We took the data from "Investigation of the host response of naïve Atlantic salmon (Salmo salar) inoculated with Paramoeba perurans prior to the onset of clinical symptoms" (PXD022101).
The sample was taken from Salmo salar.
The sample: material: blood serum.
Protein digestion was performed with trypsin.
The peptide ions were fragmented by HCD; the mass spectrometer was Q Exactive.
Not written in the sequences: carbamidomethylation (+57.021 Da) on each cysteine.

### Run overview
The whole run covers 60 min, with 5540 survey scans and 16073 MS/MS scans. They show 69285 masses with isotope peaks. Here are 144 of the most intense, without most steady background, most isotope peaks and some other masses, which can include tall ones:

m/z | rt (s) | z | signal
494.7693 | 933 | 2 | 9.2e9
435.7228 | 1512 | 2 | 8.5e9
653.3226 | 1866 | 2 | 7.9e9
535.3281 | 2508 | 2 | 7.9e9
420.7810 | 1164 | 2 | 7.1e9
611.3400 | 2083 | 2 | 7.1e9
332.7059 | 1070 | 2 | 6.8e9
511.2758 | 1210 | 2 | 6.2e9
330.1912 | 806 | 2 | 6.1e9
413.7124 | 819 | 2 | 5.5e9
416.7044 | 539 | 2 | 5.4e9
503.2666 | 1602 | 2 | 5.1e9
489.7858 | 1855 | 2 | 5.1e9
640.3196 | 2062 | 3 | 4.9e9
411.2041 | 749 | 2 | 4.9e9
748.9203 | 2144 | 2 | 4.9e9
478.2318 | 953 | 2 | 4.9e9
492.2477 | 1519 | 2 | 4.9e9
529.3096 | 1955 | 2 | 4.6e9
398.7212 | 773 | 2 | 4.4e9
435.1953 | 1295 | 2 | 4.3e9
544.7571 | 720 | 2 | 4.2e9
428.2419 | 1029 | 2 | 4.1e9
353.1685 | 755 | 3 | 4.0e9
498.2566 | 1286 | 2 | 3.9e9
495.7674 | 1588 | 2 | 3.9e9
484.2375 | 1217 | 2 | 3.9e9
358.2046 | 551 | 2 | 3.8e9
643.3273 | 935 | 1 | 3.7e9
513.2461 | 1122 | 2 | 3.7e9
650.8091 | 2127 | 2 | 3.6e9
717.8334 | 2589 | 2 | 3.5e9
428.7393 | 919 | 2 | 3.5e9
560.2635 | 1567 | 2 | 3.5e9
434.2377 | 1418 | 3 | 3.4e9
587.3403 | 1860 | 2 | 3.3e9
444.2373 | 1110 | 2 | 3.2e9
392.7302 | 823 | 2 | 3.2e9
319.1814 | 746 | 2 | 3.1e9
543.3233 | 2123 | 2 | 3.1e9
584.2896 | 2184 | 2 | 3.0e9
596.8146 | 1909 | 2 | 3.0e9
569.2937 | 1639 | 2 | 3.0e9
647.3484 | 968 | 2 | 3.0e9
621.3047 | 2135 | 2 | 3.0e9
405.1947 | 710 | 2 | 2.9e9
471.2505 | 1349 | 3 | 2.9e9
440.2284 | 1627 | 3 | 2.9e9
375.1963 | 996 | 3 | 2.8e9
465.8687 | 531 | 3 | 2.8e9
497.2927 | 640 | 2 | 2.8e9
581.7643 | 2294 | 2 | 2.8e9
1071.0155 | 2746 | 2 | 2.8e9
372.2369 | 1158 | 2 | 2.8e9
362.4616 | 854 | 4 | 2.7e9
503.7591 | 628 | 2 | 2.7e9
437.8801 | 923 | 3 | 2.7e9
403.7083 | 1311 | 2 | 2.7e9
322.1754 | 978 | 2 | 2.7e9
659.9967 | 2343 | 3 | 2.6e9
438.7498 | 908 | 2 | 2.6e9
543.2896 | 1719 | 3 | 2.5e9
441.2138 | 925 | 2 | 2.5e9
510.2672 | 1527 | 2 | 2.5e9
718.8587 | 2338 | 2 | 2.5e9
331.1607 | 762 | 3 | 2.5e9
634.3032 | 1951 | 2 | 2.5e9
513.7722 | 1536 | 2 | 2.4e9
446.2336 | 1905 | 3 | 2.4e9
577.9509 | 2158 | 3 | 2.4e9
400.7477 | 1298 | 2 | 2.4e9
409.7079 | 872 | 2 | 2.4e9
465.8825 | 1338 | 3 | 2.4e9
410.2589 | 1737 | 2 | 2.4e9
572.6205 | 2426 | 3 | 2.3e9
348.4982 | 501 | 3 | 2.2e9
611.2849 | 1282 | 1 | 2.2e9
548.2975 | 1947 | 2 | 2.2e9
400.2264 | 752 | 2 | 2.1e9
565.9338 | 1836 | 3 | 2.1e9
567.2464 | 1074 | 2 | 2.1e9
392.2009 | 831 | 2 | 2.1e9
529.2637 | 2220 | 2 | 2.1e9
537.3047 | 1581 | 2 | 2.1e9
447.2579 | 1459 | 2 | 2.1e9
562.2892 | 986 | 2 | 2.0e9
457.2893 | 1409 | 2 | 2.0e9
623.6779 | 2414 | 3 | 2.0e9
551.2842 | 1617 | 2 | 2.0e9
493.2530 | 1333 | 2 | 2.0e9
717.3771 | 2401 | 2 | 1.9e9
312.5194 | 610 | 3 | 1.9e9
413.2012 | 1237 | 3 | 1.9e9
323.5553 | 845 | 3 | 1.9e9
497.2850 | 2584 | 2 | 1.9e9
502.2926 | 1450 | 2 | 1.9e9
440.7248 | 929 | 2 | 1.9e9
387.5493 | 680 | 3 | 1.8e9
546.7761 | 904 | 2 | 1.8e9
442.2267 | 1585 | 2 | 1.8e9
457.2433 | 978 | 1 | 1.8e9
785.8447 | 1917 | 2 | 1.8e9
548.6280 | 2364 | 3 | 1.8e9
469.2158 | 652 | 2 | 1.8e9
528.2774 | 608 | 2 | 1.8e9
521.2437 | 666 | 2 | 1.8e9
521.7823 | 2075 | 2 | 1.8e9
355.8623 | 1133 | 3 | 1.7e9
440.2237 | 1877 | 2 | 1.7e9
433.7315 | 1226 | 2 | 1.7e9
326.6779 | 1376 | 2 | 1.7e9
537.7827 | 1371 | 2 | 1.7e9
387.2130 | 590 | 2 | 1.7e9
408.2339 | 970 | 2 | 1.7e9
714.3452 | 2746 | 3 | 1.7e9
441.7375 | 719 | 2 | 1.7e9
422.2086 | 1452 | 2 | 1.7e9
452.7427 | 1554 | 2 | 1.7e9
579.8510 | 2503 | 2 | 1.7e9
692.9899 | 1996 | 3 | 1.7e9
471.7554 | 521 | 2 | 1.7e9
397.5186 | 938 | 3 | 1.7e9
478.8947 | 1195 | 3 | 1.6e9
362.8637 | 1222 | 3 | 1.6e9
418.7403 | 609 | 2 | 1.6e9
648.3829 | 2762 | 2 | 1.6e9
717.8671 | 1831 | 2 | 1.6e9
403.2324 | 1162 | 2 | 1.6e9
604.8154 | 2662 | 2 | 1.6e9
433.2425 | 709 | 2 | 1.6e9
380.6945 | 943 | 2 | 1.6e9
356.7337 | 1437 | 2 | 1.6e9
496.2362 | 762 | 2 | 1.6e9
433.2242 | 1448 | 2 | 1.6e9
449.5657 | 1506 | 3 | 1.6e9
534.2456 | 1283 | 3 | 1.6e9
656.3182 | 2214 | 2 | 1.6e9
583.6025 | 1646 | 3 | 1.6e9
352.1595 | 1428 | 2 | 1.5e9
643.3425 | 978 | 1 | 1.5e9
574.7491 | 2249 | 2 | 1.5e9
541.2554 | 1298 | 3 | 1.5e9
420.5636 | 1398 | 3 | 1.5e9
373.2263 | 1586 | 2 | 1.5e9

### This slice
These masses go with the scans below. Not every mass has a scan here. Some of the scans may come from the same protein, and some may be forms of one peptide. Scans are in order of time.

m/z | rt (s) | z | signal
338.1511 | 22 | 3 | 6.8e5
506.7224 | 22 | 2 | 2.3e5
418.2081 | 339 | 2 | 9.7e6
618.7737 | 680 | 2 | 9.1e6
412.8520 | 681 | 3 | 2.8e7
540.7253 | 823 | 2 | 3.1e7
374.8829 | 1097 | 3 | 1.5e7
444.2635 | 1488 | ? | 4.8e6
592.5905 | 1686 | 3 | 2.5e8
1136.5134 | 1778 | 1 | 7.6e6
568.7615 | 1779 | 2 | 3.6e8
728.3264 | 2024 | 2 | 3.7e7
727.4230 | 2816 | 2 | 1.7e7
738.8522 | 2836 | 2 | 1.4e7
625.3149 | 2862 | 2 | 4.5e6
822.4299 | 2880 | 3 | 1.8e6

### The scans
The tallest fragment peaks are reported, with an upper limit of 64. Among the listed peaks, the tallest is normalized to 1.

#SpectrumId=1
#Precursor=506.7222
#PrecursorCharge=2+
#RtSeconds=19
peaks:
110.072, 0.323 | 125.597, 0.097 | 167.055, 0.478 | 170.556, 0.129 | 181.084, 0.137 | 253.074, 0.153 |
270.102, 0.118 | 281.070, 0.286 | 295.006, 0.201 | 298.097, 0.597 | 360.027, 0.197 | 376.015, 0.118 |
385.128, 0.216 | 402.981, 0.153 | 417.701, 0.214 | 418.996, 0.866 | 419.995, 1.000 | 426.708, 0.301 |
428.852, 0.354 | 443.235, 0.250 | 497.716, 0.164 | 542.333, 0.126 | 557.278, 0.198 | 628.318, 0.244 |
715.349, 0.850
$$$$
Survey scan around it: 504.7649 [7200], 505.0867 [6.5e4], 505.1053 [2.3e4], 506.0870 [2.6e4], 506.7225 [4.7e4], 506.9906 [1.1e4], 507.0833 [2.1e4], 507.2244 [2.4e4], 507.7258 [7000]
Top hit: CHSANPNGR - 0.99
Protein: Fibrinogen beta chain (LOC106578170, A0A1S3NAJ7)
Ion assignments: 443.235: y4; 557.278: y5 +N; 628.318: y6 +A; 715.349: y7 +S; 426.708: y8^2 +H; 298.097: b2 +CH; 385.128: b3 +S; 417.701: y8-18^2; 270.102: a2; 497.716: prec-18^2; 110.072: H immonium

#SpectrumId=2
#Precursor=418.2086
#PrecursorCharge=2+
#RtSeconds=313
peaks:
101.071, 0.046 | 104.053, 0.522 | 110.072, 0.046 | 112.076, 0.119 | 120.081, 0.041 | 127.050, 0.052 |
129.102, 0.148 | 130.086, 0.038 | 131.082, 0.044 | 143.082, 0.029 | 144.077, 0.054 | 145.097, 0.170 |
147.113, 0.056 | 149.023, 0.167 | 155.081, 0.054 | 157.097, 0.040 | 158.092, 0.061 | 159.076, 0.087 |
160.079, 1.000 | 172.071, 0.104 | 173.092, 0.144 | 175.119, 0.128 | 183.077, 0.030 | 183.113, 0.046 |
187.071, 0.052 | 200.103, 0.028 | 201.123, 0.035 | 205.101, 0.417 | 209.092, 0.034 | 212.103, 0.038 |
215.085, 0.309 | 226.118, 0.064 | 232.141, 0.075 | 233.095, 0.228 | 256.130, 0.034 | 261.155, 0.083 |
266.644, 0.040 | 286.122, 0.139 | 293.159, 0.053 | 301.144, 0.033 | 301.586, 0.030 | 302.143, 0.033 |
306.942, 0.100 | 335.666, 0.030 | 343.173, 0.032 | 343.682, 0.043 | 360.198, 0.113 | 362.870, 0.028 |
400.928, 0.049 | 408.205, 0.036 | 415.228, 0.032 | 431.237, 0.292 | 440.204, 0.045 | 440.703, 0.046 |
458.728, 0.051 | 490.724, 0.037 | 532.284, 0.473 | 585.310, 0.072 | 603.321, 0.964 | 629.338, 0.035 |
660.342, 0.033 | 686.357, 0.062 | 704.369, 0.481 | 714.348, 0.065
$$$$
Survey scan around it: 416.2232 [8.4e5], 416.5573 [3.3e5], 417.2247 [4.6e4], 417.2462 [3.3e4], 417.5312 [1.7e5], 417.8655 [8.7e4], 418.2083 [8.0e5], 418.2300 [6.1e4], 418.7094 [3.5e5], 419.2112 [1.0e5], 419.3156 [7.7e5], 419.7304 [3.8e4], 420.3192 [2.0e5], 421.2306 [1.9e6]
Top hit: MTATAQGR - 0.99
Protein: Plasma retinol-binding protein II (LOC106578982, A0A1S3NEB8)
Ion assignments: 175.119: y1 +R; 232.141: y2 +G; 360.198: y3 +Q; 431.237: y4 +A; 532.284: y5 +T; 266.644: y5^2; 603.321: y6 +A; 704.369: y7 +T; 233.095: b2 +MT; 158.092: y1-17; 343.173: y3-17; 585.310: y6-18; 293.159: y6-18^2; 686.357: y7-18; 343.682: y7-18^2; 215.085: b2-18; 286.122: b3-18; 205.101: a2; 145.097: internal TA-28; 155.081: internal TA-18; 173.092: internal TA; 200.103: internal AQ; 101.071: Q immonium; 104.053: M immonium

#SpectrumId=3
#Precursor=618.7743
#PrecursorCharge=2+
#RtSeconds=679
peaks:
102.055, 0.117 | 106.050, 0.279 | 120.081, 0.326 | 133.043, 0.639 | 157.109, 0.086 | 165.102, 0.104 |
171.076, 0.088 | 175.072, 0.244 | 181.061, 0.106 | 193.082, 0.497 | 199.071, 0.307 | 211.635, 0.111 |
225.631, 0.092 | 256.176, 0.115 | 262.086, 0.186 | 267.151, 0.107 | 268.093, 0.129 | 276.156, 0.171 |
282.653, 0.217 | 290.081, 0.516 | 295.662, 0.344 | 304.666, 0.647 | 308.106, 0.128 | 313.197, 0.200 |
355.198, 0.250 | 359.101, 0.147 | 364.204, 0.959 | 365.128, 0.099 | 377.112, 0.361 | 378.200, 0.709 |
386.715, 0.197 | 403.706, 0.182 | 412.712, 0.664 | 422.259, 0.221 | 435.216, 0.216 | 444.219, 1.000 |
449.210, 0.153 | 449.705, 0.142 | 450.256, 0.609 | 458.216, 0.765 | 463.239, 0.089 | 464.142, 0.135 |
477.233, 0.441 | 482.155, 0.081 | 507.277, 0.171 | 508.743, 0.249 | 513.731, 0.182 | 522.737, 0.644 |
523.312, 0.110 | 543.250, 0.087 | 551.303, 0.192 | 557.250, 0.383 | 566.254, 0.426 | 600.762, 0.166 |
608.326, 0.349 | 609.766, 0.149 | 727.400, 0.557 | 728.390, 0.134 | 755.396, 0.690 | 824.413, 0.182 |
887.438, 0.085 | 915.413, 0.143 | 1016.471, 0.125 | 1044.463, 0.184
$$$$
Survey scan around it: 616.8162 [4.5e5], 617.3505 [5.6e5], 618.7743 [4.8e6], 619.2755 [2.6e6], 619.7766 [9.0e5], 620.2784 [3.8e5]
Top hit: RVGHTGFCESS - 0.99
Protein: a variant or close relative of Plasma retinol-binding protein II (LOC106578982, A0A1S3NEB8)
Ion assignments: 106.050: y1 +S; 193.082: y2 +S; 482.155: y4 +CE; 256.176: b2 +RV; 313.197: b3 +G; 450.256: b4 +H; 551.303: b5 +T; 276.156: b5^2; 608.326: b6 +G; 304.666: b6^2; 755.396: b7 +F; 378.200: b7^2; 915.413: b8 +C; 458.216: b8^2; 1044.463: b9 +E; 522.737: b9^2; 566.254: b10^2 +S; 175.072: y2-18; 464.142: y4-18; 267.151: b5-18^2; 295.662: b6-18^2; 449.210: b8-18^2; 449.705: b8-17^2; 513.731: b9-18^2; 557.250: b10-18^2; 422.259: a4; 523.312: a5; 727.400: a7; 1016.471: a9; 609.766: prec-18^2; 262.086: internal CE-28; 290.081: internal CE; 308.106: internal FC; 359.101: internal CES-18; 365.128: internal GFC; 377.112: internal CES; 102.055: E immonium; 120.081: F immonium; 133.043: C(cam) immonium

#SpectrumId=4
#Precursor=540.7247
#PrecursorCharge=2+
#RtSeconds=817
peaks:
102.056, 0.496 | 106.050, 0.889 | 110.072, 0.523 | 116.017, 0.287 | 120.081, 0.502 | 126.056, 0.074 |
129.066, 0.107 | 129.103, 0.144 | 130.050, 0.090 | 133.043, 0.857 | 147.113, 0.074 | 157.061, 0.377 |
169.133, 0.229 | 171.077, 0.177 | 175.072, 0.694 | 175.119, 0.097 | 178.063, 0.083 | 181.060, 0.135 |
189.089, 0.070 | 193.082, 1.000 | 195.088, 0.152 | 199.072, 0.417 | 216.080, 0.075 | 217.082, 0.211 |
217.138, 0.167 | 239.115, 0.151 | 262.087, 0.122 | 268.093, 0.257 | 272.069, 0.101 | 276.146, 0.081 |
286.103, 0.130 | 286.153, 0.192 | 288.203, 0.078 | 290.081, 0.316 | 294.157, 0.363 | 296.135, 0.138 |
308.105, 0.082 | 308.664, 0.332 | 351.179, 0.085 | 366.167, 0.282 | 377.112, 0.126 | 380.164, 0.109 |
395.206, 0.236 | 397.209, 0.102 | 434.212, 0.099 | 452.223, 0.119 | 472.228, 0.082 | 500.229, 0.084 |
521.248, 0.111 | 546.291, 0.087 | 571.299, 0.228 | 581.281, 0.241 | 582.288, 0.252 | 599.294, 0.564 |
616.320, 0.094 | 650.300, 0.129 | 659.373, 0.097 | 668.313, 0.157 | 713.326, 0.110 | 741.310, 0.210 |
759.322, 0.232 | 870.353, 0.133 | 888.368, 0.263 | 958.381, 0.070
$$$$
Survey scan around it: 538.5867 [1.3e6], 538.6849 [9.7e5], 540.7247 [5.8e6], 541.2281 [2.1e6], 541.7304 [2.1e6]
Compared with scan 3, this peptide measures about 156.10 Da lighter. The peaks in common include scan 3's y1 and y2. Shifted by that mass: scan 3's b4 to 294.157 (b3 here), b5 to 395.206 (b4 here), b6 to 452.223 (b5 here), b7 to 599.294 (b6 here), b8 to 759.322 (b7 here).
Top hit: VGHTGFCESS - 0.99
Protein: a variant or close relative of Plasma retinol-binding protein II (LOC106578982, A0A1S3NEB8)
Ion assignments: 106.050: y1 +S; 193.082: y2 +S; 294.157: b3 +VGH; 395.206: b4 +T; 452.223: b5 +G; 599.294: b6 +F; 759.322: b7 +C; 380.164: b7^2; 888.368: b8 +E; 175.072: y2-18; 276.146: b3-18; 434.212: b5-18; 581.281: b6-18; 741.310: b7-18; 870.353: b8-18; 129.103: a2; 571.299: a6; 189.089: internal ES-28; 195.088: internal GH; 199.072: internal ES-18; 217.082: internal ES; 239.115: internal HT; 262.087: internal CE-28; 272.069: internal CE-18; 290.081: internal CE; 296.135: internal GHT; 308.105: internal FC; 377.112: internal CES; 102.056: E immonium; 110.072: H immonium; 120.081: F immonium; 133.043: C(cam) immonium

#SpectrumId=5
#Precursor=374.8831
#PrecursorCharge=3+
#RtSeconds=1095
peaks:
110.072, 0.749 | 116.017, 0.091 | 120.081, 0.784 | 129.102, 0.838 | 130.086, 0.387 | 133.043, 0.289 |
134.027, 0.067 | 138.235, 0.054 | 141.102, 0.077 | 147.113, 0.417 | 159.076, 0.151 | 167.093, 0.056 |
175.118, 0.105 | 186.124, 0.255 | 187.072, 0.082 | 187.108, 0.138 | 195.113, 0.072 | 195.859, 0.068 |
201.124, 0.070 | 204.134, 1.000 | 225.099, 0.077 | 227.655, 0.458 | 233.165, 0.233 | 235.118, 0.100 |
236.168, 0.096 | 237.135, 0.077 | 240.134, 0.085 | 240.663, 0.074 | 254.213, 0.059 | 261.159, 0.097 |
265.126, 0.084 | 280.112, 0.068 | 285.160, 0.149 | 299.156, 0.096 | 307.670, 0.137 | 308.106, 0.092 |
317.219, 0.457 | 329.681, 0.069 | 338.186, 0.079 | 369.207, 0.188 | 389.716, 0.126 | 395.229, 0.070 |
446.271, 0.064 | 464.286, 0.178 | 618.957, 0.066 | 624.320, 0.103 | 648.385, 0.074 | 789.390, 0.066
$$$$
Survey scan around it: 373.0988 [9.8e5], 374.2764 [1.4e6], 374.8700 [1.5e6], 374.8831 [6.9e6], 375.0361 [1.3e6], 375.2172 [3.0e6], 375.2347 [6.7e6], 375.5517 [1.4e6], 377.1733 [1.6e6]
Top hit: KKEICFLGK - 0.99
Protein: Plasma retinol-binding protein II (LOC106578982, A0A1S3NEB8)
Ion assignments: 147.113: y1 +K; 204.134: y2 +G; 317.219: y3 +L; 464.286: y4 +F; 624.320: y5 +C; 369.207: y6^2 +I; 129.102: b2^2 +KK; 130.086: y1-17; 186.124: y2-18; 187.108: y2-17; 789.390: b6-17; 233.165: internal FL-28; 261.159: internal FL; 280.112: internal CF-28; 308.106: internal CF; 120.081: F immonium; 133.043: C(cam) immonium

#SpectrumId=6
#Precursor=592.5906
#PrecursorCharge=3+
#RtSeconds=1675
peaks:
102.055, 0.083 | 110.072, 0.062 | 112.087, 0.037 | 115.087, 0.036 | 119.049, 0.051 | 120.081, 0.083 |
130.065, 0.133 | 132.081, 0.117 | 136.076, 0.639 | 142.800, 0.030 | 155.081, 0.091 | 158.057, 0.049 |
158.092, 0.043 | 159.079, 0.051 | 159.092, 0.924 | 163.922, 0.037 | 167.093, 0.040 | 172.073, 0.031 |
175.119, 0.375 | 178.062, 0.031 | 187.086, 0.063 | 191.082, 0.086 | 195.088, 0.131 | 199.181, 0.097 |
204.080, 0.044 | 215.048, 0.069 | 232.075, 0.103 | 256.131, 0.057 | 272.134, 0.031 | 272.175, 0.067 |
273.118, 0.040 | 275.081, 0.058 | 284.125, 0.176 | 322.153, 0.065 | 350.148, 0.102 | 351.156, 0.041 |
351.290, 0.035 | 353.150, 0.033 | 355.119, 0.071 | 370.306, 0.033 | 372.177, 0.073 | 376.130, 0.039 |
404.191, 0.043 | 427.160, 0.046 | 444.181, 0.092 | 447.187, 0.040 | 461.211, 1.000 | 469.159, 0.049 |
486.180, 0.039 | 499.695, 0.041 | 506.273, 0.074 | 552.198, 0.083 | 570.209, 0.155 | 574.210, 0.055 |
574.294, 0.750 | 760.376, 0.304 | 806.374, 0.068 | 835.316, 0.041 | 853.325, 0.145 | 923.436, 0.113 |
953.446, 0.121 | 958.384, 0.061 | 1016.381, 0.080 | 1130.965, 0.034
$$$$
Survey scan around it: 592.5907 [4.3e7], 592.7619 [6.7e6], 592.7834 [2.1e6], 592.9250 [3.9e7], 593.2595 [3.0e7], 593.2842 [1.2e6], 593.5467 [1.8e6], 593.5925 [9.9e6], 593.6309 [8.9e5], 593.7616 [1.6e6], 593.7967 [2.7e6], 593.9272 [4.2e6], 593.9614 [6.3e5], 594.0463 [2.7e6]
Top hit: GHCNTPGEYWLGNDR - 0.99
Protein: Fibrinogen beta chain (LOC106578170, A0A1S3NAJ7)
Ion assignments: 175.119: y1 +R; 404.191: y3 +ND; 461.211: y4 +G; 574.294: y5 +L; 760.376: y6 +W; 923.436: y7 +Y; 195.088: b2 +GH; 355.119: b3 +C; 178.062: b3^2; 469.159: b4 +N; 570.209: b5 +T; 853.325: b8 +PGE; 427.160: b8^2; 1016.381: b9 +Y; 158.092: y1-17; 272.134: y2-18; 273.118: y2-17; 444.181: y4-17; 372.177: y6-17^2; 552.198: b5-18; 835.316: b8-18; 499.695: b9-18^2; 167.093: a2; 155.081: internal PG; 172.073: internal GN; 256.131: internal TPG; 275.081: internal CN; 284.125: internal PGE; 322.153: internal YW-28; 350.148: internal YW; 376.130: internal CNT; 447.187: internal PGEY; 102.055: E immonium; 110.072: H immonium; 112.087: R-17 immonium; 136.076: Y immonium; 159.092: W immonium

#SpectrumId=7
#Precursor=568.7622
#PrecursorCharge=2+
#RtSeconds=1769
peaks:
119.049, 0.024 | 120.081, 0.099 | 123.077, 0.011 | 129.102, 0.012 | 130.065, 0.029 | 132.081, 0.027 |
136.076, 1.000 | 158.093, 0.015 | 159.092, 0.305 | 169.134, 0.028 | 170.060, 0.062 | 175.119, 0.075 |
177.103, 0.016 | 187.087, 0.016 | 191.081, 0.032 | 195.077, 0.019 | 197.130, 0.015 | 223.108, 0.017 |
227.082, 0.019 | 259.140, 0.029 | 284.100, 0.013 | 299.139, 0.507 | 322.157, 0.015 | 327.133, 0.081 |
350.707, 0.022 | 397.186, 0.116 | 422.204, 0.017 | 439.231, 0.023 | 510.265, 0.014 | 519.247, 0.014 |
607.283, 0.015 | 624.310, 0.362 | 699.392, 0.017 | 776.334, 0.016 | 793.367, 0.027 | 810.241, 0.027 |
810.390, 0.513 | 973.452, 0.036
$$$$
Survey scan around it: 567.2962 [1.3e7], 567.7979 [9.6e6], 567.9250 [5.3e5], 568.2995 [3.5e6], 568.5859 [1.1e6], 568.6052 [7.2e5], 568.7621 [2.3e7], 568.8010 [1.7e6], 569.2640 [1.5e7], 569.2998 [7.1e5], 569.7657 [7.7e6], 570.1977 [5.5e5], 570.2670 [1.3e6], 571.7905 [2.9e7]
Top hit: YYWGGAYTR - 0.99
Protein: Fibrinogen beta chain (LOC106578170, A0A1S3NAJ7)
Ion assignments: 175.119: y1 +R; 439.231: y3 +YT; 510.265: y4 +A; 624.310: y6 +GG; 810.390: y7 +W; 973.452: y8 +Y; 327.133: b2 +YY; 158.093: y1-17; 259.140: y2-17; 422.204: y3-17; 607.283: y6-17; 793.367: y7-17; 397.186: y7-17^2; 299.139: a2; 136.076: Y immonium; 159.092: W immonium

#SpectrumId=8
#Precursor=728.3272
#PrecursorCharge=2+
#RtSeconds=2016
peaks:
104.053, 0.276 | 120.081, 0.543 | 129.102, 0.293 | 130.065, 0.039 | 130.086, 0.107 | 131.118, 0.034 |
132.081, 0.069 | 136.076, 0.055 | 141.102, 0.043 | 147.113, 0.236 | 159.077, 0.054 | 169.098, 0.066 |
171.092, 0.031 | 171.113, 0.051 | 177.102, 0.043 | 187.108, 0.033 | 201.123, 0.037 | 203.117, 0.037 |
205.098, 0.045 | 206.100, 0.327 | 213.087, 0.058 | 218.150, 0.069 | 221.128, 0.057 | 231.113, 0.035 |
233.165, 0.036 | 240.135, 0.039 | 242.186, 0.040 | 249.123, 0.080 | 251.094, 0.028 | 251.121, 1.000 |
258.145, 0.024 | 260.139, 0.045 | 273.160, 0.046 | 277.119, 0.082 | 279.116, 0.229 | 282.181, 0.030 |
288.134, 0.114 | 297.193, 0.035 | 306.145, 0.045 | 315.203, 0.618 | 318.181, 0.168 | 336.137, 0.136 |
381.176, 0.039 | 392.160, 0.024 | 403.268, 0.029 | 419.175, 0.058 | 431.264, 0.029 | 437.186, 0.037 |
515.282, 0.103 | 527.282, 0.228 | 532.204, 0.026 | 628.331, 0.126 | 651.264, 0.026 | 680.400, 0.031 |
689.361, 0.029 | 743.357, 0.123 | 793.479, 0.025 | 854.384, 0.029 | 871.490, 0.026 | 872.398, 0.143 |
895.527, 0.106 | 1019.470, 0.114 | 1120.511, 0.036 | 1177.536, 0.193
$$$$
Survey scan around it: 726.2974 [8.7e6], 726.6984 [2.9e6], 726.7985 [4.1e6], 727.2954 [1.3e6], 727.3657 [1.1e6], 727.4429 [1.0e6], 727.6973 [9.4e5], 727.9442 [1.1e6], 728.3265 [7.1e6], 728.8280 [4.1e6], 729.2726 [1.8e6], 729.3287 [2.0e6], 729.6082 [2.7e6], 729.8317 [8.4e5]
Top hit: MFGTFEDTPDPAK - 0.99
Protein: Plasma retinol-binding protein II (LOC106578982, A0A1S3NEB8)
Ion assignments: 147.113: y1 +K; 218.150: y2 +A; 315.203: y3 +P; 527.282: y5 +PD; 628.331: y6 +T; 743.357: y7 +D; 872.398: y8 +E; 1019.470: y9 +F; 1120.511: y10 +T; 1177.536: y11 +G; 279.116: b2 +MF; 336.137: b3 +G; 437.186: b4 +T; 129.102: y1-18; 130.086: y1-17; 201.123: y2-17; 297.193: y3-18; 854.384: y8-18; 419.175: b4-18; 251.121: a2; 141.102: internal PA-28; 159.077: internal GT; 169.098: internal PA; 177.102: internal FG-28; 205.098: internal FG; 213.087: internal PD; 221.128: internal TF-28; 231.113: internal TF-18; 249.123: internal TF; 277.119: internal FE; 288.134: internal FGT-18; 306.145: internal FGT; 381.176: internal PDPA; 104.053: M immonium; 120.081: F immonium

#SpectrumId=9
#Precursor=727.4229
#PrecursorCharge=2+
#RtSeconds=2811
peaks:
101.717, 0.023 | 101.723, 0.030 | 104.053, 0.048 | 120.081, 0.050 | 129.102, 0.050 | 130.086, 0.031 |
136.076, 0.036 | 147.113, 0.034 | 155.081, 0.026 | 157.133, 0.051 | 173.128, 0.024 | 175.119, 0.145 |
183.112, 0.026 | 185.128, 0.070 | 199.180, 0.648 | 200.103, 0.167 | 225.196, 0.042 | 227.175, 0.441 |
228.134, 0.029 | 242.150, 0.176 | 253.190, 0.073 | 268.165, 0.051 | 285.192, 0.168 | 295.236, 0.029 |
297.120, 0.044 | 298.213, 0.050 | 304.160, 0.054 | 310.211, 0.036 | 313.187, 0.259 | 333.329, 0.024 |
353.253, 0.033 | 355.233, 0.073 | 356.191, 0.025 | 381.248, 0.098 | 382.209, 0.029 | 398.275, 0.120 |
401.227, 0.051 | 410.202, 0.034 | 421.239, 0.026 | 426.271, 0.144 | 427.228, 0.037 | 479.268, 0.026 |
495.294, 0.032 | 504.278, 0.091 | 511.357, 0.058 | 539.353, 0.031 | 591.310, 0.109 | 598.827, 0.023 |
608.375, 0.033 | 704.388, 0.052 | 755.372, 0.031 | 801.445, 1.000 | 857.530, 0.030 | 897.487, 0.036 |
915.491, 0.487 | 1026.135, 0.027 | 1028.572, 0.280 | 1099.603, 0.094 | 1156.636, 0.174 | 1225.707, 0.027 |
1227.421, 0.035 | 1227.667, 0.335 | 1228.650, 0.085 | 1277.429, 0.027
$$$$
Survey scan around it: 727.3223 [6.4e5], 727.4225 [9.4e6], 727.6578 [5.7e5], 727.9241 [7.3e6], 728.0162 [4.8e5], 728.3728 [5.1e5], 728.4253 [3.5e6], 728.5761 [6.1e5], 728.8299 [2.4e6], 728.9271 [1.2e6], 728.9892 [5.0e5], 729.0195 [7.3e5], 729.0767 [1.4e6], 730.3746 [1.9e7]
Top hit: LLAGALNPLSSLER - 0.99
Protein: Leucine-rich alpha-2-glycoprotein isoform X1 (LOC106571173, A0A1S3M888)
Ion assignments: 175.119: y1 +R; 304.160: y2 +E; 504.278: y4 +SL; 591.310: y5 +S; 704.388: y6 +L; 801.445: y7 +P; 401.227: y7^2; 915.491: y8 +N; 1028.572: y9 +L; 1099.603: y10 +A; 1156.636: y11 +G; 1227.667: y12 +A; 227.175: b2 +LL; 298.213: b3 +A; 355.233: b4 +G; 426.271: b5 +A; 539.353: b6 +L; 897.487: y8-18; 199.180: a2; 398.275: a5; 511.357: a6; 157.133: internal LA-28; 185.128: internal LA; 200.103: internal AGA; 228.134: internal LN; 242.150: internal LAG; 313.187: internal LAGA; 356.191: internal GALN

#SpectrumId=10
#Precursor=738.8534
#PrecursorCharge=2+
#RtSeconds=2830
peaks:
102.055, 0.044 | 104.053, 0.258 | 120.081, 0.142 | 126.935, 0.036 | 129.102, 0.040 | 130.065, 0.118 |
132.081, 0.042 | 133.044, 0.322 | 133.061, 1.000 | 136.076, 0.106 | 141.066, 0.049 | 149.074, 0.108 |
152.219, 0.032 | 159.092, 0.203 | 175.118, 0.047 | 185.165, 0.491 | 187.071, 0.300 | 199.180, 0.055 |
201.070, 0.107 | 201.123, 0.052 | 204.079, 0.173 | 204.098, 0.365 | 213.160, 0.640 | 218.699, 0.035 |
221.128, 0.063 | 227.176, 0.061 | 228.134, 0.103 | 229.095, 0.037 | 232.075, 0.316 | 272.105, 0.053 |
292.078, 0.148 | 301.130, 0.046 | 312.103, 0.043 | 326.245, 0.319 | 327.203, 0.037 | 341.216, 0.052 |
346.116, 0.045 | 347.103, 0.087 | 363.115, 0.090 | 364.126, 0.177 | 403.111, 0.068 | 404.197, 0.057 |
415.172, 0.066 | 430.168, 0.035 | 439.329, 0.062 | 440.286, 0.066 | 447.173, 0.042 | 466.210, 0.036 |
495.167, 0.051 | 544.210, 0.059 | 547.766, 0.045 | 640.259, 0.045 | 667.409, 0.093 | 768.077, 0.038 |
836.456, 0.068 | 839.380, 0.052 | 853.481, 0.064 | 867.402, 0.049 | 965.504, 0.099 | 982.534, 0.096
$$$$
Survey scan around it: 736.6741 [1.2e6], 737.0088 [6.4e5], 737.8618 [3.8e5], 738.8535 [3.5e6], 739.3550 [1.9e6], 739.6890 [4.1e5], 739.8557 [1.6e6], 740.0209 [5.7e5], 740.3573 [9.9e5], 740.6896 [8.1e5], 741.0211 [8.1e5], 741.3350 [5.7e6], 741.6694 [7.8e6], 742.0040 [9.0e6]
Top hit: VIILNNWEMCAN - 0.99
Protein: Plasma retinol-binding protein II (LOC106578982, A0A1S3NEB8)
Ion assignments: 133.061: y1 +N; 204.098: y2 +A; 364.126: y3 +C; 495.167: y4 +M; 213.160: b2 +VI; 326.245: b3 +I; 439.329: b4 +L; 667.409: b6 +NN; 853.481: b7 +W; 982.534: b8 +E; 187.071: y2-17; 346.116: y3-18; 347.103: y3-17; 836.456: b7-17; 965.504: b8-17; 185.165: a2; 199.180: internal II-28; 204.079: internal CA-28; 227.176: internal II; 228.134: internal LN; 229.095: internal NN; 232.075: internal CA; 292.078: internal MC; 301.130: internal NW; 341.216: internal ILN; 363.115: internal MCA; 415.172: internal NNW; 430.168: internal NWE; 447.173: internal WEM; 544.210: internal NNWE; 102.055: E immonium; 104.053: M immonium; 133.044: C(cam) immonium; 159.092: W immonium

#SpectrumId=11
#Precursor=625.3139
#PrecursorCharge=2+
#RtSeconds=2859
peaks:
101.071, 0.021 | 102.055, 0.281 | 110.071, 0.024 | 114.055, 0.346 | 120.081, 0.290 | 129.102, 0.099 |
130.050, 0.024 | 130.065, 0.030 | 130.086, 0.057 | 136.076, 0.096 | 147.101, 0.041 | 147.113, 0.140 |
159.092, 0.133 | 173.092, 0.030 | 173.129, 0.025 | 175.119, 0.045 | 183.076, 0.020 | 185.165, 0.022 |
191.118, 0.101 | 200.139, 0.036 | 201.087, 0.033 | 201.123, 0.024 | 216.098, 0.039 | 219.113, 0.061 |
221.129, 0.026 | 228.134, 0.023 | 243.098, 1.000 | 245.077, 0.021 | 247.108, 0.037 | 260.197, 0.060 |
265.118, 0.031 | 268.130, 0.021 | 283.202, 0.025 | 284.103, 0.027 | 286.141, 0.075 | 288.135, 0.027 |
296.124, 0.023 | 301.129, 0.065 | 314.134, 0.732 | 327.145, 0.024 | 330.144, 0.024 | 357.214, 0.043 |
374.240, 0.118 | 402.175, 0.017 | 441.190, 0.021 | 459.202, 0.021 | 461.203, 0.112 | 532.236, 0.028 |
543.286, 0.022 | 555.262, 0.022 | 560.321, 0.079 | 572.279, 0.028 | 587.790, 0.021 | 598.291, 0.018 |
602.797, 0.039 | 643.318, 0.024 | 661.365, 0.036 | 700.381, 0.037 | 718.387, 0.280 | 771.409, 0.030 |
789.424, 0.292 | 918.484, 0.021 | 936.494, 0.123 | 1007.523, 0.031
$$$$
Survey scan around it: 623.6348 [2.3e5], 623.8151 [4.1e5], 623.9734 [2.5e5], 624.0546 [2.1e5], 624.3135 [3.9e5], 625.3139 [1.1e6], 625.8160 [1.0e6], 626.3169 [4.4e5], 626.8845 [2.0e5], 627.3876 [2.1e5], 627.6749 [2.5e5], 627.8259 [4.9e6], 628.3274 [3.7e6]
Top hit: [Acetyl]-AEAFAGTWNLK - 0.99
Protein: Fatty acid-binding protein, heart (fabp3, Q6R758)
Ion assignments: 147.113: y1 +K; 260.197: y2 +L; 374.240: y3 +N; 560.321: y4 +W; 661.365: y5 +T; 718.387: y6 +G; 789.424: y7 +A; 936.494: y8 +F; 1007.523: y9 +A; 114.055: b1 +[Acetyl]-A; 243.098: b2 +E; 314.134: b3 +A; 461.203: b4 +F; 532.236: b5 +A; 129.102: y1-18; 130.086: y1-17; 357.214: y3-17; 700.381: y6-18; 771.409: y7-18; 918.484: y8-18; 296.124: b3-18; 286.141: a3; 173.092: internal EA-28; 183.076: internal EA-18; 191.118: internal AF-28; 200.139: internal NL-28; 201.087: internal EA; 219.113: internal AF; 228.134: internal NL; 288.135: internal TW; 301.129: internal WN; 402.175: internal TWN; 459.202: internal GTWN; 102.055: E immonium; 120.081: F immonium; 159.092: W immonium

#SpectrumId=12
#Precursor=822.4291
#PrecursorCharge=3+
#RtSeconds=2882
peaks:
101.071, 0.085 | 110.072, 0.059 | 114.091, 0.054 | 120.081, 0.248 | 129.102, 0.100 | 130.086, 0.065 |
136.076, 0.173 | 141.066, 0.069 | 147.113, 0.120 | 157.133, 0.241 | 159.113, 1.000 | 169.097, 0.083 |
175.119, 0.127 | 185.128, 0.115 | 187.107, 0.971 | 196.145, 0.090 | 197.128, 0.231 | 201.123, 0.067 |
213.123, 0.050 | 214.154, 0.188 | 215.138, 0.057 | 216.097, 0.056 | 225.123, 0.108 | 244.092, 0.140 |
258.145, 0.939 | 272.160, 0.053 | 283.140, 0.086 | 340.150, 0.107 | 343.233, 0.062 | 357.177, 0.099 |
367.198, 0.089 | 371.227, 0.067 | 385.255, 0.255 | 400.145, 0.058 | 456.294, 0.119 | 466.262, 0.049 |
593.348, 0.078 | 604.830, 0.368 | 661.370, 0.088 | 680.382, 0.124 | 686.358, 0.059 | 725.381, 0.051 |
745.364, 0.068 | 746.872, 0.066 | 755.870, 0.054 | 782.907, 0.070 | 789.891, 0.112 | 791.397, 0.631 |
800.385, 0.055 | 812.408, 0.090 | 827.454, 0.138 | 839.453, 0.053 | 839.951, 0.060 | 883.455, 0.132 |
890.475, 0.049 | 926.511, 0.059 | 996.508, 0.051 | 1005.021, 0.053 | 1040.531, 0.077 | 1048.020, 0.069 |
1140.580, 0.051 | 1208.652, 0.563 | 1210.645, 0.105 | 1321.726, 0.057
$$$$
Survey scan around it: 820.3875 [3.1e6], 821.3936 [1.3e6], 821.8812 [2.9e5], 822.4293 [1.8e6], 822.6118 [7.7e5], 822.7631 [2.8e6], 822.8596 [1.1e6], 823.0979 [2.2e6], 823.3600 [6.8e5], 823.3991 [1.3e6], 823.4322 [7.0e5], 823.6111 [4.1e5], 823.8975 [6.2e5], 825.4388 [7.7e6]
Top hit: SVALSDNTLDQLPANVFSHAPLR - 0.99
Protein: Leucine-rich alpha-2-glycoprotein isoform X1 (LOC106571173, A0A1S3M888)
Ion assignments: 175.119: y1 +R; 385.255: y3 +PL; 456.294: y4 +A; 593.348: y5 +H; 680.382: y6 +S; 827.454: y7 +F; 926.511: y8 +V; 1208.652: y11 +PAN; 604.830: y11^2; 1321.726: y12 +L; 661.370: y12^2; 782.907: y14^2 +DQ; 839.453: y15^2 +L; 1048.020: y19^2; 187.107: b2 +SV; 258.145: b3 +A; 371.227: b4 +L; 169.097: b2-18; 883.455: b9-18; 996.508: b19-18^2; 159.113: a2; 343.233: a4; 157.133: internal AL-28; 185.128: internal AL; 197.128: internal TL-18; 201.123: internal LS; 215.138: internal TL; 216.097: internal NT; 244.092: internal DQ; 272.160: internal ALS; 283.140: internal PAN; 357.177: internal LDQ; 101.071: Q immonium; 110.072: H immonium; 120.081: F immonium; 839.951: y15^2 isotope

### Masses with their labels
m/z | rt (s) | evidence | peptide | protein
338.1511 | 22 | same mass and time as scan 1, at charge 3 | CHSANPNGR | Fibrinogen beta chain (A0A1S3NAJ7)
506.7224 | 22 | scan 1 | CHSANPNGR | Fibrinogen beta chain (A0A1S3NAJ7)
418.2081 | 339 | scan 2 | MTATAQGR | Plasma retinol-binding protein II (A0A1S3NEB8)
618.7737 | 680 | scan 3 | RVGHTGFCESS | a variant or close relative of Plasma retinol-binding protein II (A0A1S3NEB8)
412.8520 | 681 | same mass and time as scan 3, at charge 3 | RVGHTGFCESS | a variant or close relative of Plasma retinol-binding protein II (A0A1S3NEB8)
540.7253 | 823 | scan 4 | VGHTGFCESS | a variant or close relative of Plasma retinol-binding protein II (A0A1S3NEB8)
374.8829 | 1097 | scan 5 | KKEICFLGK | Plasma retinol-binding protein II (A0A1S3NEB8)
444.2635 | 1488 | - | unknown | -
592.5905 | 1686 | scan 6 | GHCNTPGEYWLGNDR | Fibrinogen beta chain (A0A1S3NAJ7)
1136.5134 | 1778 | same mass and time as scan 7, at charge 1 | YYWGGAYTR | Fibrinogen beta chain (A0A1S3NAJ7)
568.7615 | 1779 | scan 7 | YYWGGAYTR | Fibrinogen beta chain (A0A1S3NAJ7)
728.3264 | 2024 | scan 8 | MFGTFEDTPDPAK | Plasma retinol-binding protein II (A0A1S3NEB8)
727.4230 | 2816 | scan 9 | LLAGALNPLSSLER | Leucine-rich alpha-2-glycoprotein isoform X1 (A0A1S3M888)
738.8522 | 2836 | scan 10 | VIILNNWEMCAN | Plasma retinol-binding protein II (A0A1S3NEB8)
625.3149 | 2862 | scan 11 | [Acetyl]-AEAFAGTWNLK | fabp3
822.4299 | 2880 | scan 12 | SVALSDNTLDQLPANVFSHAPLR | Leucine-rich alpha-2-glycoprotein isoform X1 (A0A1S3M888)

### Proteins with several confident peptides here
- Scans 1, 6 and 7: 3 peptides of Fibrinogen beta chain (LOC106578170, A0A1S3NAJ7). These scans cover residues 309-323 and 432-449 of its 486 residues.
- Scans 2, 3, 4, 5, 8 and 10: 6 peptides of Plasma retinol-binding protein II (LOC106578982, A0A1S3NEB8) or of its close relatives.
- Scans 9 and 12: 2 peptides of Leucine-rich alpha-2-glycoprotein isoform X1 (LOC106571173, A0A1S3M888). These scans cover residues 152-174 and 234-247 of its 381 residues.